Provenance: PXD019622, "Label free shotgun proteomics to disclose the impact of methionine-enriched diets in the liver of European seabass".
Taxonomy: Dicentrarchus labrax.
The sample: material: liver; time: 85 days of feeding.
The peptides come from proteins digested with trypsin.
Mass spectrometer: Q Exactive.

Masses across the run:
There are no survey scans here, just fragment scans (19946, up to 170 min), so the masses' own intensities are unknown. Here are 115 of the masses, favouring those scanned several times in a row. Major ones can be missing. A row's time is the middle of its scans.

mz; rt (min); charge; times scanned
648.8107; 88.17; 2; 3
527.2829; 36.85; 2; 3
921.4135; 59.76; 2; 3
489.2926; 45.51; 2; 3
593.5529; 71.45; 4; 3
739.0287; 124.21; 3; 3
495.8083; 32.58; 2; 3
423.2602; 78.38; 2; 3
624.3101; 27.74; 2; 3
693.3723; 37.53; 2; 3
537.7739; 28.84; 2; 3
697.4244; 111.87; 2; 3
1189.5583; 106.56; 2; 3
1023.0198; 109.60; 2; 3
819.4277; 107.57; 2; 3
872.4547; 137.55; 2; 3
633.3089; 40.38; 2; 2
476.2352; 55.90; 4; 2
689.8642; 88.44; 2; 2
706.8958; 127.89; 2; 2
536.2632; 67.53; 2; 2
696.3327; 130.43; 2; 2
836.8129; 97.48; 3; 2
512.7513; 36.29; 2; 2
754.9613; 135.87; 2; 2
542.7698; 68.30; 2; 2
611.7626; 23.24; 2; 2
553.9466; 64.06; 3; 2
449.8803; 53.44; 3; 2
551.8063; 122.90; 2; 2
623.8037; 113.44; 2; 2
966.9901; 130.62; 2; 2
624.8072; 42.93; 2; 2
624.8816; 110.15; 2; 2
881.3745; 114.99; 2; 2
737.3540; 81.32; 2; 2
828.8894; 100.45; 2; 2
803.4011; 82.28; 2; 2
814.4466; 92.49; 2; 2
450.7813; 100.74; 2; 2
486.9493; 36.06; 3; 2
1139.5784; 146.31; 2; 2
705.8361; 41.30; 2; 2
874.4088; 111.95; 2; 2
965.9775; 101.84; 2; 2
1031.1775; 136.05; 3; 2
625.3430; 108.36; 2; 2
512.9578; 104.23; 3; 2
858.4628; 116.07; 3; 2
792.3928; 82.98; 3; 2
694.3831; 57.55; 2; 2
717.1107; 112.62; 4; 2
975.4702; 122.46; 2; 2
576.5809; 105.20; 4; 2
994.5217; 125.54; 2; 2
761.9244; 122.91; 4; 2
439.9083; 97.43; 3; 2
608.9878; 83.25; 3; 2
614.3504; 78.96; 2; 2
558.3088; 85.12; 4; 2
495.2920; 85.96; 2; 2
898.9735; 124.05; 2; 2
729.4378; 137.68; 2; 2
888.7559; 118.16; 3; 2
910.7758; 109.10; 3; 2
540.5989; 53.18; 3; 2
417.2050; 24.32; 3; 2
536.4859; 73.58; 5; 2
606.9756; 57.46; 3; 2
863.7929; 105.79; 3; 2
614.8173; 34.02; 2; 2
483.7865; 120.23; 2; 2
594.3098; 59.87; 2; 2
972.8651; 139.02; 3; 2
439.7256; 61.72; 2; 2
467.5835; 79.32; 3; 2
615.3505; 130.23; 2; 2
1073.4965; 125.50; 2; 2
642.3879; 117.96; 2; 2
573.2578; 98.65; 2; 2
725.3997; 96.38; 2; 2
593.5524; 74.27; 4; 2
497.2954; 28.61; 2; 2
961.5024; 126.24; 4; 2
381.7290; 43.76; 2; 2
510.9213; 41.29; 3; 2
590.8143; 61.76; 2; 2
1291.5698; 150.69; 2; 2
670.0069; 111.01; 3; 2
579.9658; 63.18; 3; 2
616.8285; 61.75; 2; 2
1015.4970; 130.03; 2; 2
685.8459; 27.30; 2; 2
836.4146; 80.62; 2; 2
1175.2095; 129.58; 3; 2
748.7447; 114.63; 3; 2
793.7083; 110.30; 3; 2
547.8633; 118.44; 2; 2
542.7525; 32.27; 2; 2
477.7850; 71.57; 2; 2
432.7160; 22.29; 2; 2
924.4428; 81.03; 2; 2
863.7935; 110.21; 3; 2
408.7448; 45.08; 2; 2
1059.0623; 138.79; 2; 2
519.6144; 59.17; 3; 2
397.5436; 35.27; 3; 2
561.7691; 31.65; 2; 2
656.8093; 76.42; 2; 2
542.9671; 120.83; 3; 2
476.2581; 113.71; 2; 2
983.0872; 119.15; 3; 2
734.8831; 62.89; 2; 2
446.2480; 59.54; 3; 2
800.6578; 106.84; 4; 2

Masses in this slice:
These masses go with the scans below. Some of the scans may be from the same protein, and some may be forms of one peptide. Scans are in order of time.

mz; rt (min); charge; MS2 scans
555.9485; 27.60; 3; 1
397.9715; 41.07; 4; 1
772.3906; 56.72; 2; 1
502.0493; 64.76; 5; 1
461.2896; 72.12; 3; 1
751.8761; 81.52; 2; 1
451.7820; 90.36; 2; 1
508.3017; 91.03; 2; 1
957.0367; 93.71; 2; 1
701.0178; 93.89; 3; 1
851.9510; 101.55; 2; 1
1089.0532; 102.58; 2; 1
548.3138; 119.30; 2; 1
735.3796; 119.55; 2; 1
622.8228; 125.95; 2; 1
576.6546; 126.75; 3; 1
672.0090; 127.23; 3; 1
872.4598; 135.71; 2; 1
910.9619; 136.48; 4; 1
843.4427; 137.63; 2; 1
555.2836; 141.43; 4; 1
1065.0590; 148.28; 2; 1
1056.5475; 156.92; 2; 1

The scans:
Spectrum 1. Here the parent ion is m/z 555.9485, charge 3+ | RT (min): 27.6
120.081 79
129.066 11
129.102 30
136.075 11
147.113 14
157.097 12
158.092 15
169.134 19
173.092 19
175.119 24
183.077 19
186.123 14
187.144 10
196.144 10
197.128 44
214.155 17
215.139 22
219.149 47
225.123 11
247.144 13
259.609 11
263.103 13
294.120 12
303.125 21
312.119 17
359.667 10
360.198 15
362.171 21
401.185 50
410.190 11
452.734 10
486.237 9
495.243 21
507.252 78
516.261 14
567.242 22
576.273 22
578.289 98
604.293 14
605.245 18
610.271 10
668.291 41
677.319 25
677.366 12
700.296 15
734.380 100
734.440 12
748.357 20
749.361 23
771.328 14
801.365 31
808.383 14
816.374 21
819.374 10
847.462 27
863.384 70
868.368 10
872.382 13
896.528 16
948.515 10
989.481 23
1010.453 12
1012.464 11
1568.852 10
Candidates, best first:
1. HADHGSLTLGVAGTSSR, probability 99%
Identified fragments: int AG 129.07; int GV-CO 129.10; int GV 157.10; y1-NH3 158.09; y1 175.12; int LT-CO 187.14; int LT-H2O 197.13; int LT 215.14; b5++ 259.61; b6-H2O++ 294.12; b6++ 303.13; b7++ 359.67; b8-H2O++ 401.19; b8++ 410.19; b10-H2O++ 486.24; b10++ 495.24; y5 507.25; y6 578.29; b6 605.25; y8 734.38; b8-H2O 801.37; b8 819.37; y9 847.46; y10 948.52; b10 989.48

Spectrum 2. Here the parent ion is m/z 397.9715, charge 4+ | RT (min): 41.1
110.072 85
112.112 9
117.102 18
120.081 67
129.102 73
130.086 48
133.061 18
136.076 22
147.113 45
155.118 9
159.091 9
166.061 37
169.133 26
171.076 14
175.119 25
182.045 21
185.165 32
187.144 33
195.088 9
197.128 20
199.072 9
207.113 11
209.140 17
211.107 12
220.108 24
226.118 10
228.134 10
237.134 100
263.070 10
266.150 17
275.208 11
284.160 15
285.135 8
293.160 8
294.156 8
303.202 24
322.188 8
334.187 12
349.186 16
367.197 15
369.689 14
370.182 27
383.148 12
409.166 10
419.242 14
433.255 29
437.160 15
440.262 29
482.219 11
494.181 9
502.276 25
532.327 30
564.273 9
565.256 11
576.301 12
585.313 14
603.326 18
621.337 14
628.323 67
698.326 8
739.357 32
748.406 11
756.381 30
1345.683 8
Candidates, best first:
1. VHPVSTLVQGMHGVK, probability 99%
Identified fragments: imm(H) 110.07; y1-H2O 129.10; y1-NH3 130.09; y1 147.11; int PV-CO 169.13; int HG 195.09; int PV 197.13; a2 209.14; int VQ 228.13; b2 237.13; int PVS-H2O 266.15; int PVS 284.16; int HGV 294.16; y3 303.20; b3 334.19; y7-NH3++ 370.18; int GMHG 383.15; b4 433.26; y4 440.26; b5-H2O 502.28; b6-H2O 603.33; b6 621.34; y6 628.32; y7-NH3 739.36; y7 756.38

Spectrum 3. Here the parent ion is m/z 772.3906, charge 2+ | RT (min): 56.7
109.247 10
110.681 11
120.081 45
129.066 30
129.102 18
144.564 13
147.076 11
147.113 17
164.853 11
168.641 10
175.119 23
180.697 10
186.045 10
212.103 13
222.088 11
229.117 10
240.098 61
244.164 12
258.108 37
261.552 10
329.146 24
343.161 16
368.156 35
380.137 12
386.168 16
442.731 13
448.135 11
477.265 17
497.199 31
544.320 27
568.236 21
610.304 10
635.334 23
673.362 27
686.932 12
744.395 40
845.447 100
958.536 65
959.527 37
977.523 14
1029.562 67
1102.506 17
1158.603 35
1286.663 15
Candidates, best first:
1. EQQEALTAELQQR, probability 99%
Identified fragments: y1 175.12; b2-H2O 240.10; b2 258.11; int QEA 329.15; b3-H2O 368.16; b3 386.17; b4-H2O 497.20; y4 544.32; b5-H2O 568.24; y11-NH3++ 635.33; y5 673.36; y6 744.40; y7 845.45; y8 958.54; y9 1029.56; y10 1158.60; y11 1286.66

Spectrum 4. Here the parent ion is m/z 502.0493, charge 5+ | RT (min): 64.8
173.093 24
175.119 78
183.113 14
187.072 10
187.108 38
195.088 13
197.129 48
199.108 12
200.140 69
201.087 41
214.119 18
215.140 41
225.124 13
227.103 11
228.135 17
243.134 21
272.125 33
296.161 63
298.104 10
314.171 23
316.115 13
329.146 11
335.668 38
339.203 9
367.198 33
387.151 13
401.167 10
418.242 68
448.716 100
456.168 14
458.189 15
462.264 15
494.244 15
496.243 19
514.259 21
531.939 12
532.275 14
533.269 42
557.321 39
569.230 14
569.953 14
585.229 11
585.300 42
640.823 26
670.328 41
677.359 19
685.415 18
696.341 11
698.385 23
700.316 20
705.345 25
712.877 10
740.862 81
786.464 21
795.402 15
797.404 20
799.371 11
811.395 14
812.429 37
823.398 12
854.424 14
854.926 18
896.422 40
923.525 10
Candidates, best first:
1. EIAAEADVNLAELRDPEHDKDR, probability 99%
Identified fragments: int AE-CO 173.09; y1 175.12; int AD 187.07; int PE-CO 199.11; int NL-CO 200.14; int AE 201.09; int VN 214.12; a2 215.14; b2-H2O 225.12; int PE 227.10; int NL 228.14; b2 243.13; int AAE 272.13; b3-H2O 296.16; int EAD-H2O 298.10; b3 314.17; int EAD 316.12; int DVN 329.15; y5++ 335.67; b4-H2O 367.20; int AEAD 387.15; y3 418.24; y7++ 448.72; y12+++ 494.24; b5-H2O 496.24; y13+++ 531.94; y13+++ iso1 532.28; y4 533.27; y14+++ 569.95; y10++ 640.82; y5 670.33; y11-H2O++ 696.34; b7 700.32; y11++ 705.35; y12++ 740.86; y13++ 797.40; y7 896.42
Probable second peptide in the scan: HGM[Oxidation]WGAGLEMHTKPWVR [z=4] - b2 195.09; y4 557.32; b5 585.23; y5 685.42; y6 786.46; y7 923.53

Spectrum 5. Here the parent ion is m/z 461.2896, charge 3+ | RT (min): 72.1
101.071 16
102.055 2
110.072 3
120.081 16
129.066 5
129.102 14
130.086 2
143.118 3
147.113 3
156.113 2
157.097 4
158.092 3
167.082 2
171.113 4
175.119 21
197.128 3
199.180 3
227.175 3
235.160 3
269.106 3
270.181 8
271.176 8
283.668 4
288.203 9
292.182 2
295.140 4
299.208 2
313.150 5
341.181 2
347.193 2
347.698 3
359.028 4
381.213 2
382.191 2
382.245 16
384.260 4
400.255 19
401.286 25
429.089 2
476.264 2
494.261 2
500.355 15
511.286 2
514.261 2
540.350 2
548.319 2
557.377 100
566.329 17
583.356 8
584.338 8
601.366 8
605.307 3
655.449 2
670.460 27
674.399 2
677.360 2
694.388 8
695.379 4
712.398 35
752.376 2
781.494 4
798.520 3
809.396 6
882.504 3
Candidates, best first: no peptide assigned

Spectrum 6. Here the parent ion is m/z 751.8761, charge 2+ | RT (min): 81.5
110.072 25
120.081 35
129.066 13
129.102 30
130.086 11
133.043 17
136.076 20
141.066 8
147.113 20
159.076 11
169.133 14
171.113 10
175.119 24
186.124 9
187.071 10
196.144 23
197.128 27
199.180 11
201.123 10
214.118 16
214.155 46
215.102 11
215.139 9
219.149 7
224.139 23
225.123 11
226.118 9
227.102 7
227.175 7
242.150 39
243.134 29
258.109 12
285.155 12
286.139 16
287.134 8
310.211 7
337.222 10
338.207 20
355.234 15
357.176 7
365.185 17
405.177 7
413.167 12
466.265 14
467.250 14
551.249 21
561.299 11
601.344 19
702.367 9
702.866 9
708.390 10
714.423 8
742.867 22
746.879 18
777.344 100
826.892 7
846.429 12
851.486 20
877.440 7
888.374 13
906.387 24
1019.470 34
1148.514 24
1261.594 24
Candidates, best first:
1. QLLELEPEGESMK, probability 99%
Identified fragments: y1-H2O 129.10; y1-NH3 130.09; y1 147.11; int EG-CO 159.08; int EG 187.07; int LL-CO 199.18; a2 214.16; int LE-CO 215.14; b2-H2O 224.14; b2-NH3 225.12; int EP 227.10; int LL 227.18; b2 242.15; int LE 243.13; b3-H2O 337.22; b3-NH3 338.21; b3 355.23; y3 365.19; int EPEG 413.17; b4-H2O 466.27; b4-NH3 467.25; y5 551.25; b6-H2O 708.39; p-H2O++ 742.87; y7 777.34; y8-H2O 888.37; y8 906.39; y9 1019.47; y10 1148.51; y11 1261.59

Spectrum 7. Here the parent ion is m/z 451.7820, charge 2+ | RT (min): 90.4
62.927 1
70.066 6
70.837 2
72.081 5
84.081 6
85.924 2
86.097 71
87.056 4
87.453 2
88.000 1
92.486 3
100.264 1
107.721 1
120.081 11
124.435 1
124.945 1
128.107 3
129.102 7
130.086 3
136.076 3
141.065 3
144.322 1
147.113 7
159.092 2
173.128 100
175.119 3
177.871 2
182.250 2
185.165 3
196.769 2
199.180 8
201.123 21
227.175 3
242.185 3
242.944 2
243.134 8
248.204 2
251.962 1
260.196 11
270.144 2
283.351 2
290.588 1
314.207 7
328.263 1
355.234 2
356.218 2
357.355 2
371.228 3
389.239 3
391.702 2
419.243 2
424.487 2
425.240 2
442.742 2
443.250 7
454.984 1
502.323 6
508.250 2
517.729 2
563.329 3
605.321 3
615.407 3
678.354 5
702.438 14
Candidates, best first:
1. SLSLLELK, probability 99%
Identified fragments: imm(K-NH3) 84.08; imm(L/I) 86.10; y1-H2O 129.10; y1-NH3 130.09; y1 147.11; a2 173.13; int LL-CO 199.18; b2 201.12; int LL 227.18; y2-H2O 242.19; int LE 243.13; y2 260.20; b3-H2O 270.14; int LSL 314.21; int LLE 356.22; y3-H2O 371.23; y3 389.24; int SLLE 443.25; y4 502.32; y5 615.41; y6 702.44

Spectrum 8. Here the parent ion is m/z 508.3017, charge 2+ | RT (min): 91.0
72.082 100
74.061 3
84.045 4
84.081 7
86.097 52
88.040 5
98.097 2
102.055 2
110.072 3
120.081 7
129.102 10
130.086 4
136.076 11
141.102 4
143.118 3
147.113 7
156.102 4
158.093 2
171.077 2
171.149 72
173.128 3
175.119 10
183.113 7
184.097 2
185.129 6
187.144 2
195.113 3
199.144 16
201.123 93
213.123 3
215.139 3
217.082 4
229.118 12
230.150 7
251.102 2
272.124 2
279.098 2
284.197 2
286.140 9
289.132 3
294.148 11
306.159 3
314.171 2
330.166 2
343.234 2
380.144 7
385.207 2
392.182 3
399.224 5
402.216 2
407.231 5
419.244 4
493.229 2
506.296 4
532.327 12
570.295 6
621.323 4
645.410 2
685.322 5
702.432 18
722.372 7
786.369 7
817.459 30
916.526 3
Candidates, best first:
1. VVDGLLIMR, probability 99%
Identified fragments: imm(V) 72.08; imm(L/I) 86.10; imm(D) 88.04; y1-NH3 158.09; a2 171.15; y1 175.12; b2 199.14; int VDG 272.12; int GLL 284.20; int DGL 286.14; y2-NH3 289.13; y2 306.16; b3 314.17; int VDGL 385.21; int DGLL 399.22; y3-NH3 402.22; y3 419.24; y4 532.33; y5 645.41; y6 702.43; y7 817.46; y8 916.53

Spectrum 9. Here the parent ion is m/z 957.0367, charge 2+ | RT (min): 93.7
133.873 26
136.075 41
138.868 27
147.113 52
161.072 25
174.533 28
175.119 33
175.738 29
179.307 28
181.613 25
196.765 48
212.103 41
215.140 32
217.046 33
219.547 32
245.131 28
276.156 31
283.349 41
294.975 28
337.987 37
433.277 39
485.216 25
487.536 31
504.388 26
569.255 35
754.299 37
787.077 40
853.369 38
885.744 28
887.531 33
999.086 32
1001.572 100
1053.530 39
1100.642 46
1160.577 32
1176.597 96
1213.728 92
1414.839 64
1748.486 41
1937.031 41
Candidates, best first:
1. EVGDVSILVNNAGIVTGKK, probability 90%
Identified fragments: y1 147.11; y4 433.28; b6-H2O 569.26; y9 887.53; y10 1001.57; y11 1100.64; y12 1213.73

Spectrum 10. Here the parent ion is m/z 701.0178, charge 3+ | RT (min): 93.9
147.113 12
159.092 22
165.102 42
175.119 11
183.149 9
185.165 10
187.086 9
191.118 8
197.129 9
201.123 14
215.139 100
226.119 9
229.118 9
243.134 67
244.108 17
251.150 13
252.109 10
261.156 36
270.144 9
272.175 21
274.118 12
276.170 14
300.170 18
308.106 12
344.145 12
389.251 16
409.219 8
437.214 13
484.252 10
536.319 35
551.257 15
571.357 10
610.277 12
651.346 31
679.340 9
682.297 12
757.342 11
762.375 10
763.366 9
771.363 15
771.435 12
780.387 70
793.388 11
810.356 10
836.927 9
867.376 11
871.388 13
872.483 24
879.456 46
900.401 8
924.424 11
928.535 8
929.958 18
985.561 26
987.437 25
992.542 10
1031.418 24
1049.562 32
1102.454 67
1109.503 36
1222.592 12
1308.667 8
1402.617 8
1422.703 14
Candidates, best first: unidentified

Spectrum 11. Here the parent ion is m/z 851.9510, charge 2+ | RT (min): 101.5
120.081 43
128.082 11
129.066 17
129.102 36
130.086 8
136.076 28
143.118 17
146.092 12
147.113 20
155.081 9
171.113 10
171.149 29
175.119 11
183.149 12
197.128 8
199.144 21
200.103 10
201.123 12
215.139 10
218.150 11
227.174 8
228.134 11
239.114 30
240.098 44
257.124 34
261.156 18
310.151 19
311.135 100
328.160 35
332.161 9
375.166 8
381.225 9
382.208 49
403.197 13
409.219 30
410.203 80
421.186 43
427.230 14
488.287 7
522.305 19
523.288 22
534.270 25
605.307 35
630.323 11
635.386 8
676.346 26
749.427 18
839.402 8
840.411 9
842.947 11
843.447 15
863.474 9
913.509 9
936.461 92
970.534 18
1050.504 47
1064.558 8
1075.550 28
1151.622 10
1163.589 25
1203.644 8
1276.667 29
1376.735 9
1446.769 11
Candidates, best first:
1. QQAVLLNPYAALC[Carbamidomethyl]NK, probability 99%
Identified fragments: y1-H2O 129.10; y1-NH3 130.09; imm(Y) 136.08; int AV-CO 143.12; y1 147.11; int AV 171.11; int QA 200.10; int LL 227.17; int LN 228.13; b2-H2O 239.11; b2-NH3 240.10; b2 257.12; y2 261.16; b3-H2O 310.15; b3-NH3 311.14; b3 328.16; int PYA 332.16; int NPY 375.17; int PYAA 403.20; b4-H2O 409.22; b4-NH3 410.20; y3 421.19; b4 427.23; b5-H2O 522.31; b5-NH3 523.29; y4 534.27; y5 605.31; y11-NH3++ 630.32; b6-H2O 635.39; y6 676.35; b7-H2O 749.43; y7 839.40; y7 iso1 840.41; p-H2O++ 842.95; p-H2O++ iso1 843.45; y8 936.46; y9 1050.50; b11-H2O 1151.62; y10 1163.59; y11 1276.67; y13 1446.77

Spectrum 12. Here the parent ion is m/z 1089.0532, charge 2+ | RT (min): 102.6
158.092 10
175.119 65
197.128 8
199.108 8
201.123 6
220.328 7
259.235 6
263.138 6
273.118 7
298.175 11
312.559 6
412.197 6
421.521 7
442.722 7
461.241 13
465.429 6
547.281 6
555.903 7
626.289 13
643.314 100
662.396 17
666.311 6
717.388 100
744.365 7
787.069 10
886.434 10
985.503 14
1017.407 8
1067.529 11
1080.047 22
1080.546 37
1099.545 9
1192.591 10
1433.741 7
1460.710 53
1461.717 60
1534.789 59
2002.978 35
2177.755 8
Candidates, best first:
1. RGTGGVDTAAVGGVFDISNLDR, probability 90%
Identified fragments: y1-NH3 158.09; y1 175.12; int IS 201.12; y2-NH3 273.12; b5-NH3 412.20; b7-NH3 626.29; b7 643.31; y6 717.39; b8 744.37; b10 886.43; b11 985.50; p-H2O++ 1080.05; p-NH3++ 1080.55; b13 1099.55; y11 1192.59; y14 1433.74; b16 1460.71; b16 iso1 1461.72; y15 1534.79; b21 2002.98

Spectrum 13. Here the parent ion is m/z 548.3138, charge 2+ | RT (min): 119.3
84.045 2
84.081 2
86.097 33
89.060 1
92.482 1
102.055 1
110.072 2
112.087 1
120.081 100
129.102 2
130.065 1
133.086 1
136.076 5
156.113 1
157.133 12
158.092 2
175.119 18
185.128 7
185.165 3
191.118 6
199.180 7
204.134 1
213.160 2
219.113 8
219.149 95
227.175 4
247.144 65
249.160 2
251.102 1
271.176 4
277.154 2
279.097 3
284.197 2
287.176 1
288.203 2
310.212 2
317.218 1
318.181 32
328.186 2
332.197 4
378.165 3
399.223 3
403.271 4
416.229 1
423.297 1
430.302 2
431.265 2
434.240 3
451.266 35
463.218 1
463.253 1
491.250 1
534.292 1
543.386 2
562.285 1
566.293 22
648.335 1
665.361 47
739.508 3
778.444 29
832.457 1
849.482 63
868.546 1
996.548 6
Candidates, best first:
1. FAVLVDYIR, probability 99%
Identified fragments: imm(L/I) 86.10; imm(R-NH3) 112.09; imm(F) 120.08; imm(Y) 136.08; y1-NH3 158.09; y1 175.12; int VL-CO 185.17; a2 191.12; int VL 213.16; b2 219.11; int YI-CO 249.16; int DY-CO 251.10; y2-NH3 271.18; int YI 277.15; int DY 279.10; int AVL 284.20; y2 288.20; b3 318.18; int LVD 328.19; int VDY 378.17; a4 403.27; b4 431.27; y3-NH3 434.24; y3 451.27; int LVDY 491.25; y4 566.29; y5-NH3 648.34; y5 665.36; y6 778.44

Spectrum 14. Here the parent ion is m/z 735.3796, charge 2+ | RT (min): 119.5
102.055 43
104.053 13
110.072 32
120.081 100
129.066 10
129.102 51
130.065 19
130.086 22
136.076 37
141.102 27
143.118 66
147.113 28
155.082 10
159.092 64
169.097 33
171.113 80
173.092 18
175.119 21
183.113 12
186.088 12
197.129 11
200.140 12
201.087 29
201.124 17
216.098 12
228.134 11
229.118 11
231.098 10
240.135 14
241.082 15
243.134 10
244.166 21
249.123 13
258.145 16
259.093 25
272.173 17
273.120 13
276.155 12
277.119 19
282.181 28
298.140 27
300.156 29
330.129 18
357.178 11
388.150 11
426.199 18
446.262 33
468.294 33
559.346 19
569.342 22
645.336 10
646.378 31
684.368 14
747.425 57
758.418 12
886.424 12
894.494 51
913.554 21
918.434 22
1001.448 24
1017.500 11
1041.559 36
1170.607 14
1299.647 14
Candidates, best first:
1. VAEEFFTSLGLEK, probability 99%
Identified fragments: imm(E) 102.06; imm(F) 120.08; y1-H2O 129.10; y1-NH3 130.09; a2 143.12; y1 147.11; b2 171.11; y2-H2O 258.15; y2 276.16; b3 300.16; int AEE 330.13; y4 446.26; y5 559.35; y6 646.38; y7 747.43; y8 894.49; y9 1041.56; y10 1170.61; y11 1299.65

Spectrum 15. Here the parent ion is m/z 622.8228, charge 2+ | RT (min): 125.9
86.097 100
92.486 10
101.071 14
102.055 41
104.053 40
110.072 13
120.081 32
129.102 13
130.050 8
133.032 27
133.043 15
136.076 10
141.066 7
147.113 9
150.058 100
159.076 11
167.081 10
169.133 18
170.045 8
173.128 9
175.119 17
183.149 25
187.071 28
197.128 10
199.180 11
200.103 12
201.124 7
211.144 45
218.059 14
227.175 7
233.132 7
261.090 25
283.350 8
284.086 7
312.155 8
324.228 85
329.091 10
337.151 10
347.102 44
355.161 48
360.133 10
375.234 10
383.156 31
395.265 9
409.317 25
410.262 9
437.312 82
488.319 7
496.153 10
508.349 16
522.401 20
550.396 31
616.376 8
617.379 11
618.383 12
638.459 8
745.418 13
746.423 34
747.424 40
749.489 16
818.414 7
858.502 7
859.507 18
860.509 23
Candidates, best first:
1. LPILIAQC[Carbamidomethyl]GEM, probability 99%
Identified fragments: imm(L/I) 86.10; imm(Q) 101.07; imm(E) 102.06; imm(M) 104.05; imm(C(cam)) 133.04; y1 150.06; int GE-CO 159.08; a2 183.15; int GE 187.07; int IL-CO 199.18; int AQ 200.10; b2 211.14; int C[Carbamidomethyl]G 218.06; int IL 227.18; y2-H2O 261.09; b3 324.23; int C[Carbamidomethyl]GE-H2O 329.09; int C[Carbamidomethyl]GE 347.10; int AQC[Carbamidomethyl] 360.13; a4 409.32; b4 437.31; y4 496.15; int PILIA 508.35; a5 522.40; b5 550.40; b7 749.49

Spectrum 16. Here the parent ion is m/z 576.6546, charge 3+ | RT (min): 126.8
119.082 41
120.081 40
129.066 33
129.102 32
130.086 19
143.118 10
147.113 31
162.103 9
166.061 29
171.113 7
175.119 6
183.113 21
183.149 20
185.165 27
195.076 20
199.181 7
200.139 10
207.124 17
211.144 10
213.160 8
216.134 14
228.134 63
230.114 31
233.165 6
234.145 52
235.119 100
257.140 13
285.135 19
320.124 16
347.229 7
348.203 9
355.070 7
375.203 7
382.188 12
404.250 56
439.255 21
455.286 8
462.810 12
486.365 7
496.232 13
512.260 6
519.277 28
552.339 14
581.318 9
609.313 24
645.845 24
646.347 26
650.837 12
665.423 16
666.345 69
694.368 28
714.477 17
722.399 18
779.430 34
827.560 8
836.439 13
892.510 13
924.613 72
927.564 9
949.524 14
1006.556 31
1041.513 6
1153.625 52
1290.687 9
Candidates, best first:
1. GAVLPHFNLLFDGLSK, probability 99%
Identified fragments: imm(F) 120.08; b2 129.07; y1-H2O 129.10; y1-NH3 130.09; int AV-CO 143.12; y1 147.11; int AV 171.11; int LP-CO 183.15; int VL-CO 185.17; a3 200.14; int PH-CO 207.12; int LP 211.14; int VL 213.16; y2-H2O 216.13; b3 228.13; y2 234.15; int PH 235.12; int HF-CO 257.14; int HF 285.14; int FDG 320.12; y3 347.23; int LPH 348.20; int FNL 375.20; int PHF 382.19; y4 404.25; int PHFN 496.23; int HFNL 512.26; y5 519.28; int PHFNL 609.31; y11++ 645.85; y11++ iso1 646.35; y6 666.35; y12++ 694.37; b7 722.40; y7 779.43; b8 836.44; y8 892.51; b9 949.52; y9 1006.56; y10 1153.63; y11 1290.69

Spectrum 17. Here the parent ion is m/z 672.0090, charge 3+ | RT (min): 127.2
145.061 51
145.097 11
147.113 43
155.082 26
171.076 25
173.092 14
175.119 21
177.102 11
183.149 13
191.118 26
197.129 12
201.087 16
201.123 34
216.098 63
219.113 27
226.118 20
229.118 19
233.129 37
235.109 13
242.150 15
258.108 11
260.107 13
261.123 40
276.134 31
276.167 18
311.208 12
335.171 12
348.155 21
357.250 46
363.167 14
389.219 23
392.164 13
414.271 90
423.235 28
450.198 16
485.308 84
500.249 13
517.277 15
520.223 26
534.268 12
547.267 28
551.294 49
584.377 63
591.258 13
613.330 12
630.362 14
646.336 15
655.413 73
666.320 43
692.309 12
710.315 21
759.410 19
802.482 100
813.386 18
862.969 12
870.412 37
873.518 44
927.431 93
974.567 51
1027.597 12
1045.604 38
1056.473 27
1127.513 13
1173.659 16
Candidates, best first:
1. SGAFSPYMQATAFAVAGPLK, probability 99%
Identified fragments: b2 145.06; int AT-CO 145.10; y1 147.11; int GP 155.08; int AT 173.09; int AF-CO 191.12; b3 216.10; int AF 219.11; int AGP 226.12; int PY-CO 233.13; int FS 235.11; int AVA 242.15; int MQ 260.11; int PY 261.12; int GAF 276.13; a4 335.17; int SPY 348.16; y3 357.25; b4 363.17; int AFAV 389.22; int PYM 392.16; y4 414.27; b5 450.20; y5 485.31; int PYMQ 520.22; y6 584.38; int PYMQA 591.26; y7 655.41; b7-H2O 692.31; b7 710.32; y8 802.48; y9 873.52; y10 974.57; y11-H2O 1027.60; y11 1045.60; y12 1173.66

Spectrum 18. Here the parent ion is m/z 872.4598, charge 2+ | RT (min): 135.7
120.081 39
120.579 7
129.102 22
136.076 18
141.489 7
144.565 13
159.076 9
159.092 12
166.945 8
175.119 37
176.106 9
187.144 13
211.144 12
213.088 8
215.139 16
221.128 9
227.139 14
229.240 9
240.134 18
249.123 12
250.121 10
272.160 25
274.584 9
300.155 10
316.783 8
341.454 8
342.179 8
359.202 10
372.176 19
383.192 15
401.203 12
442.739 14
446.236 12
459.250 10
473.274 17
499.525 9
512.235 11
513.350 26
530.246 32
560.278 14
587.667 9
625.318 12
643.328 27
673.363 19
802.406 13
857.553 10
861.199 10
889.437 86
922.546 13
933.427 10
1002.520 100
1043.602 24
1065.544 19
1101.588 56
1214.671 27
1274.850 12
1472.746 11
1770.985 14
Candidates, best first:
1. TGLEELVLSEINSPSR, probability 99%
Identified fragments: b2 159.08; y1 175.12; b3 272.16; int GLE 300.16; y3-NH3 342.18; y3 359.20; int LEE 372.18; b4-H2O 383.19; b4 401.20; y4 446.24; b5-H2O 512.24; b5 530.25; y5 560.28; b6-H2O 625.32; b6 643.33; y6 673.36; y7 802.41; y8 889.44; y9 1002.52; y10 1101.59; y11 1214.67; y13 1472.75

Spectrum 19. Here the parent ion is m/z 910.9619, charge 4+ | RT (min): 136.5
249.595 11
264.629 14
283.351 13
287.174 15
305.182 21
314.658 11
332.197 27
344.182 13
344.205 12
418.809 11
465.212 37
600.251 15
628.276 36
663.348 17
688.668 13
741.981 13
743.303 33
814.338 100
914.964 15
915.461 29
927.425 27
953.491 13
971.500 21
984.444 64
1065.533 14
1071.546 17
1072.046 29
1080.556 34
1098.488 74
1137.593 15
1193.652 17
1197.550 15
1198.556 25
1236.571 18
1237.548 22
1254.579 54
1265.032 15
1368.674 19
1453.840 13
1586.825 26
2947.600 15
Candidates, best first: unassigned

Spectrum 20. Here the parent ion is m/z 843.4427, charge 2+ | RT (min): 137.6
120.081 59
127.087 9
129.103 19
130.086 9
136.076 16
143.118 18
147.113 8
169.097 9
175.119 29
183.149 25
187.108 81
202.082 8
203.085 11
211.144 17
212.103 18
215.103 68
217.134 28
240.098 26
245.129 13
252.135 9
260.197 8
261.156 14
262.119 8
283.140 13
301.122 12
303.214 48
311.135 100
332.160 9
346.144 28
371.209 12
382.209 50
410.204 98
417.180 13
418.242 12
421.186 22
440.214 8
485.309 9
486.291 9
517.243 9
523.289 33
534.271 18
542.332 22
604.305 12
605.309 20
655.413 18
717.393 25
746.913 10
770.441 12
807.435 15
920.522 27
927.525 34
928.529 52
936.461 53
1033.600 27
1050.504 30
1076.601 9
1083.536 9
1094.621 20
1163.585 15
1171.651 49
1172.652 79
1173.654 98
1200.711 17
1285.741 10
Compared with scan 11, the neutral mass is about 17.02 Da lighter. Recurring here: that scan's y1, y2, y3, y4, y5, y8, y9 and y10. Shifted by that mass: scan 11's b3 to 311.14, b4 to 410.20.
Candidates, best first:
1. [Gln->pyro-Glu]-QQAVLLNPYAALC[Carbamidomethyl]NK, probability 90%
Identified fragments: y1-H2O 129.10; y1-NH3 130.09; imm(Y) 136.08; y1 147.11; a2 212.10; b2 240.10; y2 261.16; a3 283.14; b3 311.14; int PYA 332.16; a4 382.21; b4 410.20; y3 421.19; y4-NH3 517.24; b5 523.29; y4 534.27; y5 605.31; y8 936.46; y9 1050.50; y10 1163.59

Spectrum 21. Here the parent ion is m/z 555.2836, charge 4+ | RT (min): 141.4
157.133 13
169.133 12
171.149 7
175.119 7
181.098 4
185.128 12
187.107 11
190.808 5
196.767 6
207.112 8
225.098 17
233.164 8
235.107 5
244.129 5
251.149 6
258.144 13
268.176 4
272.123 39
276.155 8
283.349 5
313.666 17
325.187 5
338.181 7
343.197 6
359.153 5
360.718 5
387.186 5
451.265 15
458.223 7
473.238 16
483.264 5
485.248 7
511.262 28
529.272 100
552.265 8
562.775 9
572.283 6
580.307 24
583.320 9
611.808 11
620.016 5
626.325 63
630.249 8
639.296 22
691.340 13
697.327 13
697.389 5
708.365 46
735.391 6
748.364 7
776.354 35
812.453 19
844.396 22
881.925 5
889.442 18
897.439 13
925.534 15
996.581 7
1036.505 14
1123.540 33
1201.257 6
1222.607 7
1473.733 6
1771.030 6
Candidates, best first:
1. GRVTDPVGDVVSFIHSFEEK, probability 99%
Identified fragments: int VS 187.11; int SF-CO 207.11; int HS 225.10; int SF 235.11; int IH 251.15; y2-H2O 258.14; int VGD 272.12; y2 276.16; b6++ 313.67; int IHS 338.18; y3-H2O 387.19; int SFIH 485.25; b5-H2O 511.26; b5 529.27; y4 552.27; y10++ 611.81; b6 626.33; y5 639.30; b19+++ 691.34; b7-NH3 708.37; y6 776.35; y7 889.44; b9 897.44; y8 1036.51; y9 1123.54; y10 1222.61

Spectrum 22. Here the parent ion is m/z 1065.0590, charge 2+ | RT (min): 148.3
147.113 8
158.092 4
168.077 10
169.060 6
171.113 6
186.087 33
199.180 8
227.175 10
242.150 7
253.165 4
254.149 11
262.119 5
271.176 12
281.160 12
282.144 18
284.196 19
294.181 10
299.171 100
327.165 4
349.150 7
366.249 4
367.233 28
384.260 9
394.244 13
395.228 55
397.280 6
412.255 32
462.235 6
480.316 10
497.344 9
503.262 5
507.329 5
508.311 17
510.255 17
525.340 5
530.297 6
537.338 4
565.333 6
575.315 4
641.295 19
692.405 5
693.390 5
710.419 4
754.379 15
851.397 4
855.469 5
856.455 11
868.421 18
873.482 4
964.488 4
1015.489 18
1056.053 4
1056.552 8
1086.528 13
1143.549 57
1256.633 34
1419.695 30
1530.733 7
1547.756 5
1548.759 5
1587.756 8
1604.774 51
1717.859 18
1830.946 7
Candidates, best first:
1. QGILLGQYLGAFNLMDTFK, probability 99%
Identified fragments: y1 147.11; a2 158.09; b2-H2O 168.08; b2-NH3 169.06; int GI 171.11; b2 186.09; int IL-CO 199.18; int IL 227.18; int LGA 242.15; int FN 262.12; a3 271.18; b3-H2O 281.16; b3-NH3 282.14; int GIL 284.20; y2 294.18; b3 299.17; int GQY 349.15; a4 384.26; b4-H2O 394.24; y3 395.23; int GILL 397.28; b4 412.26; int LGQY 462.24; a5 497.34; b5-H2O 507.33; b5-NH3 508.31; y4 510.26; b5 525.34; b6-NH3 565.33; y5 641.30; b7-H2O 692.41; b7-NH3 693.39; b7 710.42; y6 754.38; y7-NH3 851.40; b8-H2O 855.47; b8-NH3 856.46; y7 868.42; b8 873.48; y8 1015.49; p-H2O++ 1056.05; p-NH3++ 1056.55; y9 1086.53; y10 1143.55; y11 1256.63; y12 1419.70; y13-NH3 1530.73; y13 1547.76; y13 iso1 1548.76; y14-NH3 1587.76; y14 1604.77; y15 1717.86; y16 1830.95

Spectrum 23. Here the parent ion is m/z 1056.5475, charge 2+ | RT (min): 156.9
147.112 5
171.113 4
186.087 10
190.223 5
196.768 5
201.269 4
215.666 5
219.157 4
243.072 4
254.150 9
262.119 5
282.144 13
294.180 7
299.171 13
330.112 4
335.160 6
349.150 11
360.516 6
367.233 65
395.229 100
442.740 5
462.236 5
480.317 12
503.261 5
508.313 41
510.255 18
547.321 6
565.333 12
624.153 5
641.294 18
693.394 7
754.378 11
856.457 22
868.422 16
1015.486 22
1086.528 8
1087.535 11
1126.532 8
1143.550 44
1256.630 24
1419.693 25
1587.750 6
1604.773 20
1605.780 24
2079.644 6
Compared with scan 22, this peptide measures about 17.02 Da lighter. The peaks in common include that scan's y6, y7, y8, y9, y10, y11, y12 and y14. Shifted by that mass: scan 22's b3 to 282.14, b4 to 395.23, b5 to 508.31, b7 to 693.39, b8 to 856.46.
Candidates, best first:
1. [Gln->pyro-Glu]-QGILLGQYLGAFNLMDTFK, probability 99%
Identified fragments: y1 147.11; int GI 171.11; int GQ 186.09; a3 254.15; int FN 262.12; b3 282.14; y2 294.18; int LGQ 299.17; int GQY 349.15; a4 367.23; b4 395.23; int LGQY 462.24; a5 480.32; b5 508.31; y4 510.26; b6-H2O 547.32; b6 565.33; y5 641.29; b7 693.39; y6 754.38; b8 856.46; y7 868.42; y8 1015.49; y9 1086.53; y9 iso1 1087.54; y10 1143.55; y11 1256.63; y12 1419.69; y14-NH3 1587.75; y14 1604.77; y14 iso1 1605.78

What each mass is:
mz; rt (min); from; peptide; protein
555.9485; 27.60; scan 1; HADHGSLTLGVAGTSSR; huwe1
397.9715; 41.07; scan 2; VHPVSTLVQGMHGVK; ldha
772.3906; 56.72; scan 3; EQQEALTAELQQR; gripap1
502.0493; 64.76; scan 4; EIAAEADVNLAELRDPEHDKDR; uqcrfs1
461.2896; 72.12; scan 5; unassigned; -
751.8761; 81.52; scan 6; QLLELEPEGESMK; GOLPH3
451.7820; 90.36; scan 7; SLSLLELK; ace
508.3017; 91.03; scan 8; VVDGLLIMR; ppih
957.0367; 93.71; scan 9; EVGDVSILVNNAGIVTGKK; Epidermal retinal dehydrogenase 2 (A0A8P4K722)
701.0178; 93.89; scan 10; unassigned; -
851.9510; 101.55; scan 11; QQAVLLNPYAALC[Carbamidomethyl]NK; ttc36
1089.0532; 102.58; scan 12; RGTGGVDTAAVGGVFDISNLDR; ckmt1
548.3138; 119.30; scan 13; FAVLVDYIR; huwe1
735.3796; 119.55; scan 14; VAEEFFTSLGLEK; ace
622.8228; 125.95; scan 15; LPILIAQC[Carbamidomethyl]GEM; ppih
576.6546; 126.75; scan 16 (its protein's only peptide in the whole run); GAVLPHFNLLFDGLSK; vac14 (rests on one peptide)
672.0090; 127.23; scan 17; SGAFSPYMQATAFAVAGPLK; uqcrfs1
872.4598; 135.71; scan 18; TGLEELVLSEINSPSR; gripap1
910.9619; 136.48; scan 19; unassigned; -
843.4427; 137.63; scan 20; [Gln->pyro-Glu]-QQAVLLNPYAALC[Carbamidomethyl]NK; ttc36
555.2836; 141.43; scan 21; GRVTDPVGDVVSFIHSFEEK; faf2
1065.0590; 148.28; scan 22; QGILLGQYLGAFNLMDTFK; Epidermal retinal dehydrogenase 2 (A0A8P4K722)
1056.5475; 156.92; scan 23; [Gln->pyro-Glu]-QGILLGQYLGAFNLMDTFK; Epidermal retinal dehydrogenase 2 (A0A8P4K722)

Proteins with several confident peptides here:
- Scans 1 and 13: 2 peptides of E3 ubiquitin-protein ligase HUWE1 (huwe1, A0A8C4I1S7). These scans cover residues 2604-2620 and 4184-4192 of its 4576 residues.
- Scans 3 and 18: 2 peptides of GRIP1 associated protein 1 (gripap1, A0A8P4KD54). These scans cover residues 431-443 and 713-728 of its 919 residues.
- Scans 4 and 17: 2 peptides of Cytochrome b-c1 complex subunit Rieske, mitochondrial (uqcrfs1, A0A8C4HR65). These scans cover residues 8-27 and 182-203 of its 273 residues.
- Scans 7 and 14: 2 peptides of Angiotensin-converting enzyme (ace, A0A8C4INC1). These scans cover residues 367-379 and 1325-1332 of its 1339 residues.
- Scans 8 and 15: 2 peptides of Peptidyl-prolyl cis-trans isomerase (ppih, A0A8C4GL04). These scans cover residues 146-154 and 169-179 of its 179 residues.
- Scans 9, 22 and 23: 2 peptides of Epidermal retinal dehydrogenase 2 (LOC127370060, A0A8P4K722). These scans cover residues 111-129 and 281-299 of its 306 residues.